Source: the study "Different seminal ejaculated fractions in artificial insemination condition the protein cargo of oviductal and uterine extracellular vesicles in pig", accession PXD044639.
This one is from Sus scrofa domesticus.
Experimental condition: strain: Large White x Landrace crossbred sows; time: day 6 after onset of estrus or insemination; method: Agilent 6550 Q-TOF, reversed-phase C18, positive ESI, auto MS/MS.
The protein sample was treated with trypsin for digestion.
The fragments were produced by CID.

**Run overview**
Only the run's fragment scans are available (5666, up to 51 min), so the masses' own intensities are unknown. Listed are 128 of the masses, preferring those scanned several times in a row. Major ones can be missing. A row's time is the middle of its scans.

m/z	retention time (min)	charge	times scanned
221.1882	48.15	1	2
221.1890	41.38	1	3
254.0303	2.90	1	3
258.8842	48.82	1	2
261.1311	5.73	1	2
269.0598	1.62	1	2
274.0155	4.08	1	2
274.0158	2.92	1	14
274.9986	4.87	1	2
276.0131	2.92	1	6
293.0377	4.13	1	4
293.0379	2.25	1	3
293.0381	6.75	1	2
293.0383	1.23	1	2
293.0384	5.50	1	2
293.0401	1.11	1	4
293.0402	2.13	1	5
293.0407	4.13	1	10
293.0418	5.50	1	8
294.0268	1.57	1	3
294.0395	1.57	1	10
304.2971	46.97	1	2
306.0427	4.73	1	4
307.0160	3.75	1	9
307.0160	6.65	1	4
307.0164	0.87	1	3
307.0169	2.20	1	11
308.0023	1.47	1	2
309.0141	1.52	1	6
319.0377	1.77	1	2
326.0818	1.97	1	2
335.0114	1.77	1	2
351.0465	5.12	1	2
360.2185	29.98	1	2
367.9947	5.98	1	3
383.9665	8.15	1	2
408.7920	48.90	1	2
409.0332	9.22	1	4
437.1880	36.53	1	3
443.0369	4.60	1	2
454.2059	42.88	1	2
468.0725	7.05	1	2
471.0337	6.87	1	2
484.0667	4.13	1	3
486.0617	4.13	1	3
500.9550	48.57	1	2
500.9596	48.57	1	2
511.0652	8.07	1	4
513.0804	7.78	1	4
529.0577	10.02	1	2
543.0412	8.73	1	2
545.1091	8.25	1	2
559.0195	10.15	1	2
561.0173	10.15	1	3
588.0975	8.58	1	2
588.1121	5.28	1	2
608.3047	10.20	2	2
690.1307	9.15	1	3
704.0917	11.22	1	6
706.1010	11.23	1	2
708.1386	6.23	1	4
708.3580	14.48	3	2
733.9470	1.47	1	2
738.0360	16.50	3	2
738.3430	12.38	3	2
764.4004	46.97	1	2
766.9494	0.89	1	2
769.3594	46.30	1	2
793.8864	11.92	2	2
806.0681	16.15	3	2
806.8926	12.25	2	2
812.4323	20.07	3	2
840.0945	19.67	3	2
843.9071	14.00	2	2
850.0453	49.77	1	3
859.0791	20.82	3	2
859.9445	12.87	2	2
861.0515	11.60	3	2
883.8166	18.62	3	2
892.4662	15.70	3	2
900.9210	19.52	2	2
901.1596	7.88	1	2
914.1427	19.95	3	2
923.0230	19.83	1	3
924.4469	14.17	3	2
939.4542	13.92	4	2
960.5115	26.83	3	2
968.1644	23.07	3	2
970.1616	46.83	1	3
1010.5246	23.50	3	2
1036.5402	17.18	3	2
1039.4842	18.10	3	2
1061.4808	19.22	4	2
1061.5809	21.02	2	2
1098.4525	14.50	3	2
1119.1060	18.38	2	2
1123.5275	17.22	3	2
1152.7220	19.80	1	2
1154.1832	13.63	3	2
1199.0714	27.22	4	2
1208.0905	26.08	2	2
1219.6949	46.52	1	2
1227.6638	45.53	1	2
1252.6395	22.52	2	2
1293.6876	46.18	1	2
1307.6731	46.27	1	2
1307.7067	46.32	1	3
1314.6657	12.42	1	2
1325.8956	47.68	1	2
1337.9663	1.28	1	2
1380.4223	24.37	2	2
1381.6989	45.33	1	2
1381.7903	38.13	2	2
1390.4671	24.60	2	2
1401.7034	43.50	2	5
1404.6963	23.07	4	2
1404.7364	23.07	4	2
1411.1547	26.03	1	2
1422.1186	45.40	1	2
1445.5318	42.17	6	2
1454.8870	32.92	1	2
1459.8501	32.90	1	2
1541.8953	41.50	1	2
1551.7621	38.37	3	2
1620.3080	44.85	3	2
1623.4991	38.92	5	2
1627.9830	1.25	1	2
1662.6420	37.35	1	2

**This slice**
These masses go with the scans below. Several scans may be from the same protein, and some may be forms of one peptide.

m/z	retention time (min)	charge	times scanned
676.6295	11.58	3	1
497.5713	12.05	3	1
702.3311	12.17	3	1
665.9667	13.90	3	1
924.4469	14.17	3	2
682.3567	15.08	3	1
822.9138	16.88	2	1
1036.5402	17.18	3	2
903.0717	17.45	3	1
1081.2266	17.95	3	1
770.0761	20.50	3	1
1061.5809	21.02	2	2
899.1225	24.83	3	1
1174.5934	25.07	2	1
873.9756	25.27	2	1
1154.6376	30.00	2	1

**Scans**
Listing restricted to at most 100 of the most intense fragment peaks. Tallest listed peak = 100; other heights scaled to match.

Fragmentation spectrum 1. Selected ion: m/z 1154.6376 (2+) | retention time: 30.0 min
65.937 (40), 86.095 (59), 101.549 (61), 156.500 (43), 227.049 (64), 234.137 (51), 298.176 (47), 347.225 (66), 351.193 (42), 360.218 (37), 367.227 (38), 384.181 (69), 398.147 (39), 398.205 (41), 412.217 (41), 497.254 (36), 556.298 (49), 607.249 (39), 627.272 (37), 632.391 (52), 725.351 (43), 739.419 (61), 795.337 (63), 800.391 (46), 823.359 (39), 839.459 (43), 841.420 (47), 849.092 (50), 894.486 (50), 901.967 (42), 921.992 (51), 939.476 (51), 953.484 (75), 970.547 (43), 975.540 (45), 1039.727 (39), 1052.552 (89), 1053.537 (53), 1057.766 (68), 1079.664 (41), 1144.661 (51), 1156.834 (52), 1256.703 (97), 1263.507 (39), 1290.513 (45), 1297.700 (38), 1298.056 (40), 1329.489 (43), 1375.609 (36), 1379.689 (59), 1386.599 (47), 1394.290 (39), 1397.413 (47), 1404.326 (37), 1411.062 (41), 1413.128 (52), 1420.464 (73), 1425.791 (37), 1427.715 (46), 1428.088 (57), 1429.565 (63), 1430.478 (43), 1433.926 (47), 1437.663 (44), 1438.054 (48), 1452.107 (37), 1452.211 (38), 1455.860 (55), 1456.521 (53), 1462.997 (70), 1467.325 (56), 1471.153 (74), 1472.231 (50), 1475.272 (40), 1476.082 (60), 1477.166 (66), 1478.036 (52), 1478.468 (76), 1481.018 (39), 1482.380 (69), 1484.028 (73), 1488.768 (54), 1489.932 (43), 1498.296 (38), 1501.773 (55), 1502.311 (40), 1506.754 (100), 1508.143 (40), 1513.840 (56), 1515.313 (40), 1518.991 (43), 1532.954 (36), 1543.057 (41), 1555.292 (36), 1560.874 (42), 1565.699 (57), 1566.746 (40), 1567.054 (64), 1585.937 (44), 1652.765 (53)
Peak annotations:
y3: 347.225
y6: 632.391
y9: 975.540
y12: 1256.703
y18^2: 970.547
b3: 298.176
b9: 939.476
b10: 1052.552
immonium L/I: 86.095
Peptide candidates:
- VPTANLEDVLPLAEDVATILSK (90%)

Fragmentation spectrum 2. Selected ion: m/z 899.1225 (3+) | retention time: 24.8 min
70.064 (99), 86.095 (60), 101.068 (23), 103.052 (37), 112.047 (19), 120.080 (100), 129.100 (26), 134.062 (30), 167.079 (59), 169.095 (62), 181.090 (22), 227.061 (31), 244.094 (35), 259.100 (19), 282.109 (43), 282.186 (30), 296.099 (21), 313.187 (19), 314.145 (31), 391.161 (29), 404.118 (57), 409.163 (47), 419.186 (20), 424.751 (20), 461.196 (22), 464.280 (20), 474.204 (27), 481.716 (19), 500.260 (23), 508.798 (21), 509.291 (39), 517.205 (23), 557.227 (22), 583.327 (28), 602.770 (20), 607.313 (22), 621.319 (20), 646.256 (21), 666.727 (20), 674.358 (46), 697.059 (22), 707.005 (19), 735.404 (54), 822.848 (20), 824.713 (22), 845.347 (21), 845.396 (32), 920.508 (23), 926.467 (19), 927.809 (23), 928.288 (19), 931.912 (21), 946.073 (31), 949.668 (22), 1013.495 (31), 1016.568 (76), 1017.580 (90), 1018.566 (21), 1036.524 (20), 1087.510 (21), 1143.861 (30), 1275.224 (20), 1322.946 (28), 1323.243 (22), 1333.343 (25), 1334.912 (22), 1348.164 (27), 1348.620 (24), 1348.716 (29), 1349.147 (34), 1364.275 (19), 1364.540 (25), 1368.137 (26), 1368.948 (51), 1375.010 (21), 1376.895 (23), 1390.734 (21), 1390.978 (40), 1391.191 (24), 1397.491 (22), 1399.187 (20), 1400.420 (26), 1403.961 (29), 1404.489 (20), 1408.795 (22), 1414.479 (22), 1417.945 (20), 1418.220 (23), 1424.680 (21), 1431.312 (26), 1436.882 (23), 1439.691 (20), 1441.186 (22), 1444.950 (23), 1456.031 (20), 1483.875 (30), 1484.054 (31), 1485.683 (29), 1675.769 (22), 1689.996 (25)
Peak annotations:
y4: 464.280
y7: 735.404
y8^2: 424.751
y10: 1016.568
y10^2: 508.798
y13^2: 674.358
b2: 244.094
b3: 404.118
b4: 517.205
b5: 646.256
b8: 845.347
y6-17: 621.319
precursor^2: 1348.164
int(AGAL): 313.187
int(FQD): 391.161
int(C[Carbamidomethyl]LEA): 474.204
immonium P: 70.064
immonium L/I: 86.095
immonium F: 120.080
y10+i: 1017.580
Peptide candidates:
- DQC[Carbamidomethyl]LEAGALFQDPSFPALPSSLGFK (90%)

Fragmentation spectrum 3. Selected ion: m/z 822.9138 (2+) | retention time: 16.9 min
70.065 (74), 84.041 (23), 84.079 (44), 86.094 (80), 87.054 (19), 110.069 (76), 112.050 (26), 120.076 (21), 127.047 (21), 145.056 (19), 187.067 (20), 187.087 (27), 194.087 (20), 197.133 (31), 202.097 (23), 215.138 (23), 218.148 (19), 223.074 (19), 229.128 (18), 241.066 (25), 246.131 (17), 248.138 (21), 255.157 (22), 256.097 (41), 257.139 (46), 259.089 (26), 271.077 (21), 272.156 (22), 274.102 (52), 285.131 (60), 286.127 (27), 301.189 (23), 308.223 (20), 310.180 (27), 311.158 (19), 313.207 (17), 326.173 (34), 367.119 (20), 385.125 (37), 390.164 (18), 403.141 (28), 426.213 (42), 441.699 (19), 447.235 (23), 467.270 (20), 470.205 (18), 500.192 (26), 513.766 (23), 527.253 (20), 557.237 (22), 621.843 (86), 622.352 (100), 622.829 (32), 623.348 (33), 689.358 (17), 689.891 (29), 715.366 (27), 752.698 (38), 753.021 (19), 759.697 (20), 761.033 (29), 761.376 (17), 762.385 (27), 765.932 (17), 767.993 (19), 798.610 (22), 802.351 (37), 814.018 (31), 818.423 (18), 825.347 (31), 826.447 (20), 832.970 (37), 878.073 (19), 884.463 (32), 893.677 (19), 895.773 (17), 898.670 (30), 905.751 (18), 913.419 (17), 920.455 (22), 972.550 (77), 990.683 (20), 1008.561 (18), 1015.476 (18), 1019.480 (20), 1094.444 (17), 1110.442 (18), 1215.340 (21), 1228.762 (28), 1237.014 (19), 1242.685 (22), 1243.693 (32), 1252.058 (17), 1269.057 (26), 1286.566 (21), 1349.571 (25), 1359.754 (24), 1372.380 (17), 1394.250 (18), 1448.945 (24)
Peak annotations:
y2: 310.180
y3: 447.235
y5: 689.358
y10: 1242.685
y10^2: 621.843
b3: 274.102
b4: 403.141
b5: 500.192
b2-18: 127.047
b3-18: 256.097
immonium P: 70.065
immonium K-17: 84.079
immonium L/I: 86.094
immonium H: 110.069
y10+i: 1243.693
Peptide candidates:
- GSEEPPVFLEIHYK (90%)

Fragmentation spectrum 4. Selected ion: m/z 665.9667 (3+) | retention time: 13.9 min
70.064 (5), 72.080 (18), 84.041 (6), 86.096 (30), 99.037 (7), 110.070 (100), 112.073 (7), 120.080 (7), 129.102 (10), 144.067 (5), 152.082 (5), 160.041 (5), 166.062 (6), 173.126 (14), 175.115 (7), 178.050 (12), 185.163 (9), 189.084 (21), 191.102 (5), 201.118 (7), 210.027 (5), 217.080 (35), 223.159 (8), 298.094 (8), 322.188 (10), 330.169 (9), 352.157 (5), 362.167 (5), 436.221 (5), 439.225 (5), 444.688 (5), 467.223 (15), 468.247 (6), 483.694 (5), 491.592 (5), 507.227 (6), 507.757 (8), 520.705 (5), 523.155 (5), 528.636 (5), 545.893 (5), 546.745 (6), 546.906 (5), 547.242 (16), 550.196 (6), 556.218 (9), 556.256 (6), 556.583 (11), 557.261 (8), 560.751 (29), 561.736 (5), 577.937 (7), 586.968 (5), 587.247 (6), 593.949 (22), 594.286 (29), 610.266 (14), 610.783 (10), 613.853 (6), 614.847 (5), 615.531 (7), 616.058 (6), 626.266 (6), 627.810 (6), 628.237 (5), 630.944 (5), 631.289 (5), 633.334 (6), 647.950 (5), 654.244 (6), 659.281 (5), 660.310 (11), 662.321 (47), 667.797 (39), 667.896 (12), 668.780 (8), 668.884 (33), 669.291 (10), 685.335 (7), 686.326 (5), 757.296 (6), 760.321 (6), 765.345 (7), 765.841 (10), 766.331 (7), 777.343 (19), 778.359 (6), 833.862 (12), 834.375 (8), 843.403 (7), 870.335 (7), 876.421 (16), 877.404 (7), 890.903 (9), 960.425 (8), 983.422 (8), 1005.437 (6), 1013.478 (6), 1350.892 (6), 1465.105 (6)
Peak annotations:
y2: 322.188
y5: 662.321
y6: 777.343
y7: 876.421
y8: 1013.478
y10^2: 627.810
y11^2: 685.335
y12^2: 765.345
y13^2: 833.862
b2: 217.080
b3: 330.169
b4: 467.223
b7: 870.335
b8: 983.422
b9^2: 560.751
b11^2: 667.797
y6-17: 760.321
b8-17^2: 483.694
b11-17^2: 659.281
a2: 189.084
int(HC[Carbamidomethyl]): 298.094
immonium P: 70.064
immonium V: 72.080
immonium L/I: 86.096
immonium H: 110.070
immonium F: 120.080
y12^2+i: 765.841
Peptide candidates:
- SELHC[Carbamidomethyl]DQLHVDPENFR (99%)

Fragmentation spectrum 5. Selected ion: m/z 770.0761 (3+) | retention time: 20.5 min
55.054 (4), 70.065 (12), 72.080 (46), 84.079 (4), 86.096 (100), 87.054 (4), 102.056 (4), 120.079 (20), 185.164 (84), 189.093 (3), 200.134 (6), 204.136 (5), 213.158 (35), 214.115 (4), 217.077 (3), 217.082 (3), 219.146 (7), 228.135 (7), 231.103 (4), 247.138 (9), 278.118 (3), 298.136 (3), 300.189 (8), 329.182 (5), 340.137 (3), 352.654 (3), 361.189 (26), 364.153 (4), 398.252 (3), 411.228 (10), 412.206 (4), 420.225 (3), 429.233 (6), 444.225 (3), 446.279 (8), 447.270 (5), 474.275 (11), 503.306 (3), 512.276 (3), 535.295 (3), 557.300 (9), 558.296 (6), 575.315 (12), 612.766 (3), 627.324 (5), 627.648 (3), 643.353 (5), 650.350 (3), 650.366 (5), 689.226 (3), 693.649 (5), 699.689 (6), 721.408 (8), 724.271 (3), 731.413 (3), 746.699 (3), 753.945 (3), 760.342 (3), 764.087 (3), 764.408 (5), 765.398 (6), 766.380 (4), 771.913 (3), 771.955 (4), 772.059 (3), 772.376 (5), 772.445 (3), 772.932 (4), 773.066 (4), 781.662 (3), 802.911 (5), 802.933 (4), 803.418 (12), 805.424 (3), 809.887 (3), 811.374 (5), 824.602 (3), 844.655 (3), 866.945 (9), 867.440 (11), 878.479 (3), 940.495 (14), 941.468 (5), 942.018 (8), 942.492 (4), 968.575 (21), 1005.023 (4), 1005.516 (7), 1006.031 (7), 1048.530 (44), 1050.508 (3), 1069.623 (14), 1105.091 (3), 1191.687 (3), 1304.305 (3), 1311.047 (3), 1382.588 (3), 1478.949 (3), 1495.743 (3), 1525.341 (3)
Peak annotations:
y4: 503.306
y5: 650.366
y6: 765.398
y7: 878.479
y12^2: 643.353
y13^2: 721.408
y14^2: 802.933
y15^2: 866.945
y16^2: 940.495
y17^2: 1005.023
y18^2: 1048.530
y19^2: 1105.091
b2: 213.158
b3: 300.189
b4: 429.233
b7: 867.440
b8^2: 512.276
y10-18^2: 557.300
b4-18: 411.228
b5-18: 558.296
b8-18: 1005.516
a2: 185.164
precursor-18^3: 764.087
precursor-17^3: 764.408
int(SE): 217.082
int(LN): 228.135
int(LNT): 329.182
int(SEF): 364.153
immonium P: 70.065
immonium V: 72.080
immonium L/I: 86.096
immonium E: 102.056
immonium F: 120.079
Peptide candidates:
- VISEFQYRPGGPVIDFLNTR (99%)

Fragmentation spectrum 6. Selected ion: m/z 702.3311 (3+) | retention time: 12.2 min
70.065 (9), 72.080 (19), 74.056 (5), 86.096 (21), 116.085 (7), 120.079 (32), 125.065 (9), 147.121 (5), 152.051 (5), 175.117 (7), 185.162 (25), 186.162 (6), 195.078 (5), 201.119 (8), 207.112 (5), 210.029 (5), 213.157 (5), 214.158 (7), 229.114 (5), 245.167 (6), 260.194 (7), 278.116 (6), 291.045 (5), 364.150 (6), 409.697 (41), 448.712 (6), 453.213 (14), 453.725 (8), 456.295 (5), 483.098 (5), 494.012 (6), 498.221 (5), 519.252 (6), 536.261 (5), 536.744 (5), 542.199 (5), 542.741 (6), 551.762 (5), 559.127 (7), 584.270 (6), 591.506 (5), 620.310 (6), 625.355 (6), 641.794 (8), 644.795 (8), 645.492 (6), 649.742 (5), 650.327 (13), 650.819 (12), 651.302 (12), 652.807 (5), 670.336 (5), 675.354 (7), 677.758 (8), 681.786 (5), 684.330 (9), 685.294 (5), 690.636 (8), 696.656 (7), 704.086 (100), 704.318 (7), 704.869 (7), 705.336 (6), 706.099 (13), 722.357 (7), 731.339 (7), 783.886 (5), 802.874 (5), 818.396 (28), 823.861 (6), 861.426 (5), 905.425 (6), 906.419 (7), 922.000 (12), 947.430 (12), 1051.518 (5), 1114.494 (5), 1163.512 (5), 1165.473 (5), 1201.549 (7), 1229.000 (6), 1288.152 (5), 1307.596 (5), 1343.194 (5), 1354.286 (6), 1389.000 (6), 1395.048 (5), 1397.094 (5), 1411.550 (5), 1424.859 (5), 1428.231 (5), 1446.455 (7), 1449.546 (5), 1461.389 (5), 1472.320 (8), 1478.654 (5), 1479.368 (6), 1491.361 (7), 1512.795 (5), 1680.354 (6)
Peak annotations:
y1: 175.117
y4: 519.252
y5: 620.310
y7: 818.396
y7^2: 409.697
y8: 905.425
y8^2: 453.213
y12^2: 705.336
b2: 213.157
b10^2: 536.261
y6-17: 704.318
y10-18: 1163.512
b9-18: 906.419
b9-18^2: 453.725
a2: 185.162
precursor-17^3: 696.656
int(FES): 364.150
immonium P: 70.065
immonium V: 72.080
immonium L/I: 86.096
immonium F: 120.079
Peptide candidates:
- VISDSHGDIFESPTTSEQR (90%)

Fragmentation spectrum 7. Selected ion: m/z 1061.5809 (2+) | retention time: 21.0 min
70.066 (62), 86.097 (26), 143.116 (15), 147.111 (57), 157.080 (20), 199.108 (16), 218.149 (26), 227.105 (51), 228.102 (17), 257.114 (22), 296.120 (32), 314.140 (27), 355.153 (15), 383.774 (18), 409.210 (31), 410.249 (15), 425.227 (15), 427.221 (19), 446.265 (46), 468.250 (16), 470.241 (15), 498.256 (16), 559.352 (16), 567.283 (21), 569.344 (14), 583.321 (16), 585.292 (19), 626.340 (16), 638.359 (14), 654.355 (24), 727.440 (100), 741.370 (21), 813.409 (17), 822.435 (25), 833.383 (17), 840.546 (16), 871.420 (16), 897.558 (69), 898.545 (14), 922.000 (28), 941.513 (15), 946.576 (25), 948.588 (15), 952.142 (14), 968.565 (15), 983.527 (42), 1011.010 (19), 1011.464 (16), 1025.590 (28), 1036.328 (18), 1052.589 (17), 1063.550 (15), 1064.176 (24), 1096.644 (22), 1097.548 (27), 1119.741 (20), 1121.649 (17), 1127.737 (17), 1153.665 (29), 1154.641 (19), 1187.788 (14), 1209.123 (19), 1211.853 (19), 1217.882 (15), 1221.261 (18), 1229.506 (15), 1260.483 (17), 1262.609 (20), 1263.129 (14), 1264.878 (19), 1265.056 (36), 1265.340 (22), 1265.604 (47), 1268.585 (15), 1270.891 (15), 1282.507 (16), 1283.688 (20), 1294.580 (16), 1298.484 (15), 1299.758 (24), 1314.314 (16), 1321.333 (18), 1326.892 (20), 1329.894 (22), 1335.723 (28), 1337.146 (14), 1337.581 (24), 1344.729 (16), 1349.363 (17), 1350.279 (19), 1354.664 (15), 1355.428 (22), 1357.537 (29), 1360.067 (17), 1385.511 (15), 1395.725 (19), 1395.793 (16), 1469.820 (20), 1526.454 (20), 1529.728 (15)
Peak annotations:
y1: 147.111
y2: 218.149
y4: 446.265
y5: 559.352
y7: 727.440
y9: 897.558
y10: 968.565
y11: 1025.590
y12: 1096.644
y13: 1153.665
y21^2: 983.527
b6: 583.321
b7: 654.355
b8: 741.370
b12: 1097.548
b16: 1395.725
b9-18: 822.435
precursor-18^2: 1052.589
int(PESL): 427.221
int(PESLA): 498.256
int(PESLAS): 585.292
immonium P: 70.066
immonium L/I: 86.097
Peptide candidates:
- GVPESLASVEGAGAGLPALDLAK (99%)

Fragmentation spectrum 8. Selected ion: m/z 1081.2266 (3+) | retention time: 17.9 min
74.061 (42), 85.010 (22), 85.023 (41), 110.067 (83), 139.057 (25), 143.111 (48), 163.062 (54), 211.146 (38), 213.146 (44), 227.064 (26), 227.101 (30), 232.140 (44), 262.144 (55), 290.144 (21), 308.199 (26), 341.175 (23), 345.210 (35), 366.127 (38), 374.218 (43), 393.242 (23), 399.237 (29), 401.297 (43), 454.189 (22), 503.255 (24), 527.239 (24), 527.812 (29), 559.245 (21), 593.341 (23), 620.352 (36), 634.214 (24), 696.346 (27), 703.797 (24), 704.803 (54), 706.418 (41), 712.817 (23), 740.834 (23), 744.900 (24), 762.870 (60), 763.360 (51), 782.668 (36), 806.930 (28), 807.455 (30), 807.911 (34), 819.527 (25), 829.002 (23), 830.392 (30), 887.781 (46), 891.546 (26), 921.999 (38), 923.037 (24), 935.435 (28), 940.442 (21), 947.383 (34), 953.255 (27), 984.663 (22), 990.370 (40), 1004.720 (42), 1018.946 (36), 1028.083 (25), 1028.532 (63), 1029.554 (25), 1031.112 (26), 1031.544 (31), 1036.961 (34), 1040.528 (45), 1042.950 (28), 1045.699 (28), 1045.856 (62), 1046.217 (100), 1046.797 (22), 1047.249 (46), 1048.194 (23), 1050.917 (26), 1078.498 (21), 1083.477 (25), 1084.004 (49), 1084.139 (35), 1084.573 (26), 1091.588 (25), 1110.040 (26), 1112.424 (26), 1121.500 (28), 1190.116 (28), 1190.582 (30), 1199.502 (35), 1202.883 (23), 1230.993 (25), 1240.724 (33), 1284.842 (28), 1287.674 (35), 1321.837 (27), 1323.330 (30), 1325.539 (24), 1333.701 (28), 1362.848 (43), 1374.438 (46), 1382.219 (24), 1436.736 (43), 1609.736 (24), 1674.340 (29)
Peak annotations: no ion series assigned
Peptide candidates: no confident match

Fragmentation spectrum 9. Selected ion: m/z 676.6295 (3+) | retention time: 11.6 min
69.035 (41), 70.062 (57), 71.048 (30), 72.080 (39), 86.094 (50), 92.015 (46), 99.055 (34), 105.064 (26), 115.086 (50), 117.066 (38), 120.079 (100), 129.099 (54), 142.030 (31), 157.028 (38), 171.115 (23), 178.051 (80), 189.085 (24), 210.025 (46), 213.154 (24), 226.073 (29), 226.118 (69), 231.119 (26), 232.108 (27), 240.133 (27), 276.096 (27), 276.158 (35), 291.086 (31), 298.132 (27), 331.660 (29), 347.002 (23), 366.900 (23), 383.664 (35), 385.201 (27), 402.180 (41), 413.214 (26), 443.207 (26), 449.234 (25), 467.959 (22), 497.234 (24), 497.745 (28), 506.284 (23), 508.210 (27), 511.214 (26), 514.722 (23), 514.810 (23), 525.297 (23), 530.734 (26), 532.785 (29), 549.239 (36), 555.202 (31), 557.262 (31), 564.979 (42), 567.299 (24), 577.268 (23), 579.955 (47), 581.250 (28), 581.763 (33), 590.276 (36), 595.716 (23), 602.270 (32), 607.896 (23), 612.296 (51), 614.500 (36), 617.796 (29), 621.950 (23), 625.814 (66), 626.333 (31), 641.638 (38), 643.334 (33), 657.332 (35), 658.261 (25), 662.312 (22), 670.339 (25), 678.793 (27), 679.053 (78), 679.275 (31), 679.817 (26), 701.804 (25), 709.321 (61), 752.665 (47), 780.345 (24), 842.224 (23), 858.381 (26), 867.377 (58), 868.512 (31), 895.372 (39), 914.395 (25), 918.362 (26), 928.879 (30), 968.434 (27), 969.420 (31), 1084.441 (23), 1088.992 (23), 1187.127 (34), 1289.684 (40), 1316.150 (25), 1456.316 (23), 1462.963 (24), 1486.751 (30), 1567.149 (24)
Peak annotations:
y6: 709.321
y7: 780.345
y8: 867.377
y9: 968.434
b9^2: 530.734
b10^2: 581.250
y10-18^2: 549.239
b2-18: 240.133
b8-18: 895.372
immonium P: 70.062
immonium F: 120.079
Peptide candidates:
- EKEDDAPQFTSAGENFDK (60%)
- other (40%)

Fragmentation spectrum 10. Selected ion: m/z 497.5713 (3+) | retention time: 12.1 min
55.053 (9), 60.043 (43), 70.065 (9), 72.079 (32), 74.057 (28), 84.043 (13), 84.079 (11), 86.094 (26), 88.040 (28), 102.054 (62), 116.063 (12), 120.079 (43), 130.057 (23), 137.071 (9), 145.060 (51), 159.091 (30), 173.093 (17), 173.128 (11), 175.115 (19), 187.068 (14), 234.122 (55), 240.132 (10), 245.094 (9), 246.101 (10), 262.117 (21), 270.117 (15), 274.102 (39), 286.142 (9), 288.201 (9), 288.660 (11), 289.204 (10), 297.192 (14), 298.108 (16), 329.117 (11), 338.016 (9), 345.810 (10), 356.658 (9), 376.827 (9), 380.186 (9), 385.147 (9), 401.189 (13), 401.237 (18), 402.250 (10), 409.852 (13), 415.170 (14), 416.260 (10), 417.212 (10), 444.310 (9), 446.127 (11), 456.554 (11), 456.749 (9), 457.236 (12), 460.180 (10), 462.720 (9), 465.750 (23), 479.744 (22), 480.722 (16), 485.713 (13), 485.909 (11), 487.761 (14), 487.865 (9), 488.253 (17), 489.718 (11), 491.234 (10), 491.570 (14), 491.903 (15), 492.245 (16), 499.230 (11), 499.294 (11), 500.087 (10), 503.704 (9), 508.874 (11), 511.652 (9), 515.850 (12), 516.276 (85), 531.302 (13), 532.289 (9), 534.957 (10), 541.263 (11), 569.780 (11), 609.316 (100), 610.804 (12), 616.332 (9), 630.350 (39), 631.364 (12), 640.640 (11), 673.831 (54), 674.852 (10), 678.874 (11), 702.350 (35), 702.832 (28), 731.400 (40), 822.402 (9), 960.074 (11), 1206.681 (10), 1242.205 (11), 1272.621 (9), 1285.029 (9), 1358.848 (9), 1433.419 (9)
Peak annotations:
y3: 444.310
y6^2: 401.237
y7^2: 465.750
y8^2: 516.276
y9^2: 609.316
y10^2: 673.831
y11^2: 702.350
b2: 145.060
b3: 274.102
b4: 460.180
y7-18^2: 456.749
y7-17^2: 457.236
a1: 60.043
precursor-18^3: 491.570
precursor-17^3: 491.903
immonium V: 72.079
immonium E-18: 84.043
immonium L/I: 86.094
immonium E: 102.054
immonium W: 159.091
Peptide candidates:
- SGEWTEEEVLRR (99%)

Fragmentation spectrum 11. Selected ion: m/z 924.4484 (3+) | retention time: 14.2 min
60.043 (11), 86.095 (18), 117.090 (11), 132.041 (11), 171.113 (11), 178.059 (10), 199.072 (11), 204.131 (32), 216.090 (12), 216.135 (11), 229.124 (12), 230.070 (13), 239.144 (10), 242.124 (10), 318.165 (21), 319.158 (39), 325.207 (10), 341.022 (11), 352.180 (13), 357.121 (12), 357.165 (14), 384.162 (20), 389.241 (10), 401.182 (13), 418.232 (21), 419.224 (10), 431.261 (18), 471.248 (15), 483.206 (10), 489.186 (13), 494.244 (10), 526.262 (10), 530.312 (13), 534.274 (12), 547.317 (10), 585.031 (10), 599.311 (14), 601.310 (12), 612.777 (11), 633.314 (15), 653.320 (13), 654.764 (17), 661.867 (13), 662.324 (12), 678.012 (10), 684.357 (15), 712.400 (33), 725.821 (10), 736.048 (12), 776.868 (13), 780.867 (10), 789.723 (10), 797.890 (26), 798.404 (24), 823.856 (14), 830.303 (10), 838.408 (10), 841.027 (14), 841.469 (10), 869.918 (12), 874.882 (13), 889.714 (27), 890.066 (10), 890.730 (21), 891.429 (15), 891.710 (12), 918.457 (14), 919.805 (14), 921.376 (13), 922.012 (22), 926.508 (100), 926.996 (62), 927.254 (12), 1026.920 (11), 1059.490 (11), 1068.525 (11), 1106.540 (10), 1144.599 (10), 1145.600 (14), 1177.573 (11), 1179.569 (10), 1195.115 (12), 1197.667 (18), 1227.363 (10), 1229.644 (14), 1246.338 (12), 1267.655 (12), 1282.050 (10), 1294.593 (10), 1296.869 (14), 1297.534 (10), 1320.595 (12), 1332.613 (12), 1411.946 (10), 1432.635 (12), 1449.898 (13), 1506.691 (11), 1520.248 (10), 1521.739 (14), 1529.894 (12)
Peak annotations:
y2: 204.131
y3: 319.158
y4: 418.232
y11: 1106.540
y12: 1177.573
y16: 1506.691
b5: 471.248
b6: 599.311
b7: 712.400
b14^2: 633.314
b18^2: 797.890
y6-17: 601.310
y15-17: 1432.635
y17-17^2: 780.867
b15-17^2: 653.320
precursor-18^3: 918.457
immonium S: 60.043
immonium L/I: 86.095
Peptide candidates:
- KGDGLQLPAADGAAGSNAADSANTSLVN[Deamidated]GK (85%)
- other (15%)

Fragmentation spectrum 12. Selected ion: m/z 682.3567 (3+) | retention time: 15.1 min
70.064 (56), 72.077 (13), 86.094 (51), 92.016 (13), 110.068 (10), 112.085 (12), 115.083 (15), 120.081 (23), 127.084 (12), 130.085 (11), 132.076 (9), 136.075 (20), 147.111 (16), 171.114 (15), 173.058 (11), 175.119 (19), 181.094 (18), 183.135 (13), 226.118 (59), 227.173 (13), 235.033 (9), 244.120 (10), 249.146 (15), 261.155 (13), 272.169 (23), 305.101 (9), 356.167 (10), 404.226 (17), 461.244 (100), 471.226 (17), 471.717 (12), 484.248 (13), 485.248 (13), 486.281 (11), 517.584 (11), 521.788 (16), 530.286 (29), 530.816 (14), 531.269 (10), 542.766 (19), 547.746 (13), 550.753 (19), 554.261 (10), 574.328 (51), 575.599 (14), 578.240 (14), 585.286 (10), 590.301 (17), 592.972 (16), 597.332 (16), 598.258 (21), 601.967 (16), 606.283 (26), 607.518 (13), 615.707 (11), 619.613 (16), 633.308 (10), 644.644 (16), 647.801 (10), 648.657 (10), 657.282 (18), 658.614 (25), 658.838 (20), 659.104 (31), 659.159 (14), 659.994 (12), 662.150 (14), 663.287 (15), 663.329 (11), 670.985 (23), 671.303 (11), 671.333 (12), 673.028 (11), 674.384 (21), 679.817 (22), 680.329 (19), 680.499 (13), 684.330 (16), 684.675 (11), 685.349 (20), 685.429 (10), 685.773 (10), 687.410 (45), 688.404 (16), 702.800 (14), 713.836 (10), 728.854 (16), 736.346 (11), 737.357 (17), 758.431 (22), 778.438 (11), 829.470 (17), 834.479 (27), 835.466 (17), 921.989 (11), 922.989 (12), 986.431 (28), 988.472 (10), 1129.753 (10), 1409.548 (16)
Peak annotations:
y1: 175.119
y4: 404.226
y5: 461.244
y6: 574.328
y7: 687.410
y8: 834.479
b4: 484.248
b5: 597.332
b8: 986.431
b10^2: 606.283
b11^2: 679.817
b12^2: 736.346
y10-17^2: 521.788
b11-17^2: 671.303
immonium P: 70.064
immonium L/I: 86.094
immonium R-17: 112.085
immonium F: 120.081
Peptide candidates:
- RPTEIC[Carbamidomethyl]DNPQFIIGGATR (99%)

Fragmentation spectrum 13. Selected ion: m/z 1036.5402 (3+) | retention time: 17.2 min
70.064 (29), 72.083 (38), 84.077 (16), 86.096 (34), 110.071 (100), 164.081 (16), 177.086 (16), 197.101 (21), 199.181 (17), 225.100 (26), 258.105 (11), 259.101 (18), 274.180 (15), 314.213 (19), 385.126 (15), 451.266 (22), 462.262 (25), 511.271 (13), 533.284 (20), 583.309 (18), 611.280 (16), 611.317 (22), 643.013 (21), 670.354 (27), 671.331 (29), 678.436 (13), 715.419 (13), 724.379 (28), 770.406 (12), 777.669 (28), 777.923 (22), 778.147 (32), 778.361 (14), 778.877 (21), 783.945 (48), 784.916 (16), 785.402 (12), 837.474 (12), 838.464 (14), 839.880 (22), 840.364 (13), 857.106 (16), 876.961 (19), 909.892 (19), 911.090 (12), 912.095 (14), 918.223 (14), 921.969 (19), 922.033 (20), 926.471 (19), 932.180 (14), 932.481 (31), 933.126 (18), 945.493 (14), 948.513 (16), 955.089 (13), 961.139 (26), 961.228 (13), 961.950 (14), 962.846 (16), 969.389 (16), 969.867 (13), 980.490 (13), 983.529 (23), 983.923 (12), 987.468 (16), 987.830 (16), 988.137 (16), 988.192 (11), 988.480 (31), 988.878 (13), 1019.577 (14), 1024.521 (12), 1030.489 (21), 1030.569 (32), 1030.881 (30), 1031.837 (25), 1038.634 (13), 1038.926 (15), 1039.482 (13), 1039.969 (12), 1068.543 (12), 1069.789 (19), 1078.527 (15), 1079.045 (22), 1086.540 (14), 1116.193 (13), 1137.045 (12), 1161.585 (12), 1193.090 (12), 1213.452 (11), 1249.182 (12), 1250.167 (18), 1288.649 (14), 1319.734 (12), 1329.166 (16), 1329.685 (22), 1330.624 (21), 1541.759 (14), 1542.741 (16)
Peak annotations:
y4: 462.262
y5: 533.284
y6: 670.354
y15^2: 839.880
y20^2: 1086.540
y24^2: 1329.166
y26^3: 961.139
b3: 314.213
b4: 451.266
b6: 724.379
b7: 837.474
b14^2: 783.945
b9-18: 1019.577
b21-17^2: 1161.585
a2: 199.181
immonium P: 70.064
immonium V: 72.083
immonium L/I: 86.096
immonium H: 110.071
Peptide candidates:
- LLSHC[Carbamidomethyl]LLVTLAAHHPDDFNPSVHASLDK (90%)

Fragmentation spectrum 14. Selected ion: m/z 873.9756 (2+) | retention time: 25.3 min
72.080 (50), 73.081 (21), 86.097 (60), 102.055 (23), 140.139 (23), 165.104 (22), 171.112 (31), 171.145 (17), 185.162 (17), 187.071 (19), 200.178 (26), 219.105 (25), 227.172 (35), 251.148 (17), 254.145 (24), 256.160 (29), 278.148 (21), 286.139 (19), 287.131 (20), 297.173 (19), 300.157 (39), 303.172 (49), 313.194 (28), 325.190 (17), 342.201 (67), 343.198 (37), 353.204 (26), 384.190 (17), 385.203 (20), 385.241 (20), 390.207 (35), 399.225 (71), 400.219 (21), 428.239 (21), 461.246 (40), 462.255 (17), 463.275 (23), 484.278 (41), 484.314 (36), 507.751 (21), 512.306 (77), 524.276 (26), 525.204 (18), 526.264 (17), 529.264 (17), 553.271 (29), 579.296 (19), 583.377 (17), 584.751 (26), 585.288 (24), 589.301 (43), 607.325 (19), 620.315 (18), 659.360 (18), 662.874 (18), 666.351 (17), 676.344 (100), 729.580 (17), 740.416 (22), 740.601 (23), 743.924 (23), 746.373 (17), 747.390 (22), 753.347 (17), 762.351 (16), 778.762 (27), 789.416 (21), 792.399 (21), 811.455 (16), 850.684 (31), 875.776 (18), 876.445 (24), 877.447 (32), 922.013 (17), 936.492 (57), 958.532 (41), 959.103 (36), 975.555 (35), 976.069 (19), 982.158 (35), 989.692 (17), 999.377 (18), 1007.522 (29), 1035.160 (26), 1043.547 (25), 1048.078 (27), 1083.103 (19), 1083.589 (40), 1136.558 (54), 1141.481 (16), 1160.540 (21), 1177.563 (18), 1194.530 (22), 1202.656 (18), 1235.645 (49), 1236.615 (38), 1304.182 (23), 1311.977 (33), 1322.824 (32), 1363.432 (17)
Peak annotations:
y2: 303.172
y3: 390.207
y4: 461.246
y5: 589.301
y6: 676.344
y7: 789.416
y8: 936.492
y9: 1007.522
y10: 1136.558
y11: 1235.645
b2: 227.172
b3: 342.201
b5: 512.306
b7: 740.416
b8: 811.455
b9: 958.532
a5: 484.314
int(DAV): 286.139
int(SQA): 287.131
int(DAVV): 385.203
int(LDAV): 399.225
int(LSQA): 400.219
immonium V: 72.080
immonium L/I: 86.097
immonium E: 102.055
Peptide candidates:
- LLDAVVEAFLSQASQR (99%)

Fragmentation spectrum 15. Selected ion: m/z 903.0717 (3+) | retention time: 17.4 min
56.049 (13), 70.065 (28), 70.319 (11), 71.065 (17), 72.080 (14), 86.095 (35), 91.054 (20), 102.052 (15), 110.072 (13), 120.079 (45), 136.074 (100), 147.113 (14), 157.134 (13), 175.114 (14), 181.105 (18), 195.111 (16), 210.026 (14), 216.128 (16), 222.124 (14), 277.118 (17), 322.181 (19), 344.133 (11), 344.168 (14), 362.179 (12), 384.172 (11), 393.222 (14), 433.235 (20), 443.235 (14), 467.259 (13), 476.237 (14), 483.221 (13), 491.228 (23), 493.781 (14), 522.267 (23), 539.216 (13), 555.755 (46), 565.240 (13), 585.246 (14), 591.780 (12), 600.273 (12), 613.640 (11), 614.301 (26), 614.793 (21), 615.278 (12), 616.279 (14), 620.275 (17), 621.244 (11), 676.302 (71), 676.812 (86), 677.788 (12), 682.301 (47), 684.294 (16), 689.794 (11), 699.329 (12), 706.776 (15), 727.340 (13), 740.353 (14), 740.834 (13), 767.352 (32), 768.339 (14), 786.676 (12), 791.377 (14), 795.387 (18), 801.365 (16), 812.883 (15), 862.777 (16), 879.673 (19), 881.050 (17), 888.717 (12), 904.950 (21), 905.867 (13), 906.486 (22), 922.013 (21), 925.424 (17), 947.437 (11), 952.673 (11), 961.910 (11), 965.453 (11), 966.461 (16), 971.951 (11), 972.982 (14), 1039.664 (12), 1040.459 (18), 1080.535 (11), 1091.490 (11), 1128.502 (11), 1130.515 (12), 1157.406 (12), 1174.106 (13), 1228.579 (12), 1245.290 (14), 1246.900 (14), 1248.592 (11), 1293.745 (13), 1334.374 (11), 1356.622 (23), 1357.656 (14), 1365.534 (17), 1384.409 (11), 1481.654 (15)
Peak annotations:
y2: 322.181
y3: 393.222
y4: 522.267
y5: 682.301
y6: 795.387
y11^2: 676.302
y12^2: 740.834
b4: 491.228
b5: 620.275
b6: 767.352
b6^2: 384.172
b8: 965.453
b8^2: 483.221
b9: 1128.502
b10^2: 614.301
b11: 1356.622
b12^2: 727.340
b8-18: 947.437
b9-18^2: 555.755
immonium P: 70.065
immonium V: 72.080
immonium L/I: 86.095
immonium H: 110.072
immonium F: 120.079
immonium Y: 136.074
Peptide candidates:
- HQPQEFPTYVEPTNDEIC[Carbamidomethyl]EAFR (99%)

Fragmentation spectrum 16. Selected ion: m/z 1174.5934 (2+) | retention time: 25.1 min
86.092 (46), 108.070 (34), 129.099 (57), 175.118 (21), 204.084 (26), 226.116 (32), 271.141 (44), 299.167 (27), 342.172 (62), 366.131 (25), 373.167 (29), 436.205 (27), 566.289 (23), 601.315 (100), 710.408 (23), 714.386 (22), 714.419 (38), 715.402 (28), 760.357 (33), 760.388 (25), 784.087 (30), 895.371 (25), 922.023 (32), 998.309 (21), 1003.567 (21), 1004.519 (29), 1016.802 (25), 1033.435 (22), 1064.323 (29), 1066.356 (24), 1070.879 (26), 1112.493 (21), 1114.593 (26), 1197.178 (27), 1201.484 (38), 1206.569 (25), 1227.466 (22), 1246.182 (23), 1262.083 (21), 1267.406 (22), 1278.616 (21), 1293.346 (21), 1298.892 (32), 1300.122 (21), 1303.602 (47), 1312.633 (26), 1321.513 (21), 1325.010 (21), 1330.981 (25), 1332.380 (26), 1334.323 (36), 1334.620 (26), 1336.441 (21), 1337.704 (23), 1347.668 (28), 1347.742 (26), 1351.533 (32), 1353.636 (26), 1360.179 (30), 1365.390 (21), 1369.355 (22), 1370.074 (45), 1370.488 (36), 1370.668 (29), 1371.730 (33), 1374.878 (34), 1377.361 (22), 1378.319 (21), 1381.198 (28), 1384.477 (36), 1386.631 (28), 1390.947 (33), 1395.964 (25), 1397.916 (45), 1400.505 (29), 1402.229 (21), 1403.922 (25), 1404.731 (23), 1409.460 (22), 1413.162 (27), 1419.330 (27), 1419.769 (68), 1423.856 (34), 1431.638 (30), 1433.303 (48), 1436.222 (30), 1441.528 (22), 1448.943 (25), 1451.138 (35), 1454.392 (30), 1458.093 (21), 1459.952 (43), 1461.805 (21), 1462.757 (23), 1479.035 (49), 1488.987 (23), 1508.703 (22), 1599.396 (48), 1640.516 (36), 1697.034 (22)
Peak annotations:
y5: 601.315
y6: 714.386
b3: 271.141
b4: 342.172
b8: 760.357
b11: 1114.593
y3-18: 373.167
Peptide candidates:
- AAQAPSSFQLLYDLELPIEDK (90%)

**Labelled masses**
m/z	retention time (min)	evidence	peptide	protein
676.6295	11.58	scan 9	EKEDDAPQFTSAGENFDK (uncertain)	LAP3, if the peptide is right
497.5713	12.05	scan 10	SGEWTEEEVLRR	CAPS
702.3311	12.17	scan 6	VISDSHGDIFESPTTSEQR	LRBA
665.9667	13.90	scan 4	SELHC[Carbamidomethyl]DQLHVDPENFR	HBB (or a close relative)
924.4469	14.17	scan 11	KGDGLQLPAADGAAGSNAADSANTSLVN[Deamidated]GK	Calcium-transporting ATPase (A0A8D1L1N1)
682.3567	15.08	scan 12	RPTEIC[Carbamidomethyl]DNPQFIIGGATR	Calpain-2 catalytic subunit (A0A8D1V4E1)
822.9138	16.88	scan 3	GSEEPPVFLEIHYK	LAP3
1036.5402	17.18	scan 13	LLSHC[Carbamidomethyl]LLVTLAAHHPDDFNPSVHASLDK	HBA (or a close relative)
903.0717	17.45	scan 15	HQPQEFPTYVEPTNDEIC[Carbamidomethyl]EAFR	Vitamin D-binding protein (A0A8D0T3D6)
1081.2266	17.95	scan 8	unassigned	-
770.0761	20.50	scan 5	VISEFQYRPGGPVIDFLNTR	Mucin 4, cell surface associated (A0A4X1TNC5)
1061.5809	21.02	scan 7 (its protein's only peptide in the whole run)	GVPESLASVEGAGAGLPALDLAK	DDAH2 (rests on one peptide)
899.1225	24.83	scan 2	DQC[Carbamidomethyl]LEAGALFQDPSFPALPSSLGFK	Calpain-2 catalytic subunit (A0A8D1V4E1)
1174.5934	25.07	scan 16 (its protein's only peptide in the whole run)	AAQAPSSFQLLYDLELPIEDK	MTHFD1 (rests on one peptide)
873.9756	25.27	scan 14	LLDAVVEAFLSQASQR	Mucin 4, cell surface associated (A0A4X1TNC5)
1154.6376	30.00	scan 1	VPTANLEDVLPLAEDVATILSK	Vitamin D-binding protein (A0A8D0T3D6)

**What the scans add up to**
- Scans 1 and 15: 2 peptides of Vitamin D-binding protein (GC, A0A8D0T3D6). These scans cover residues 140-161 and 255-276 of its 485 residues.
- Scans 2 and 12: 2 peptides of Calpain-2 catalytic subunit (A0A8D1V4E1). These scans cover residues 226-250 and 266-283 of its 889 residues.
- Scans 5 and 14: 2 peptides of Mucin 4, cell surface associated (A0A4X1TNC5). These scans cover residues 997-1032 of its 1180 residues.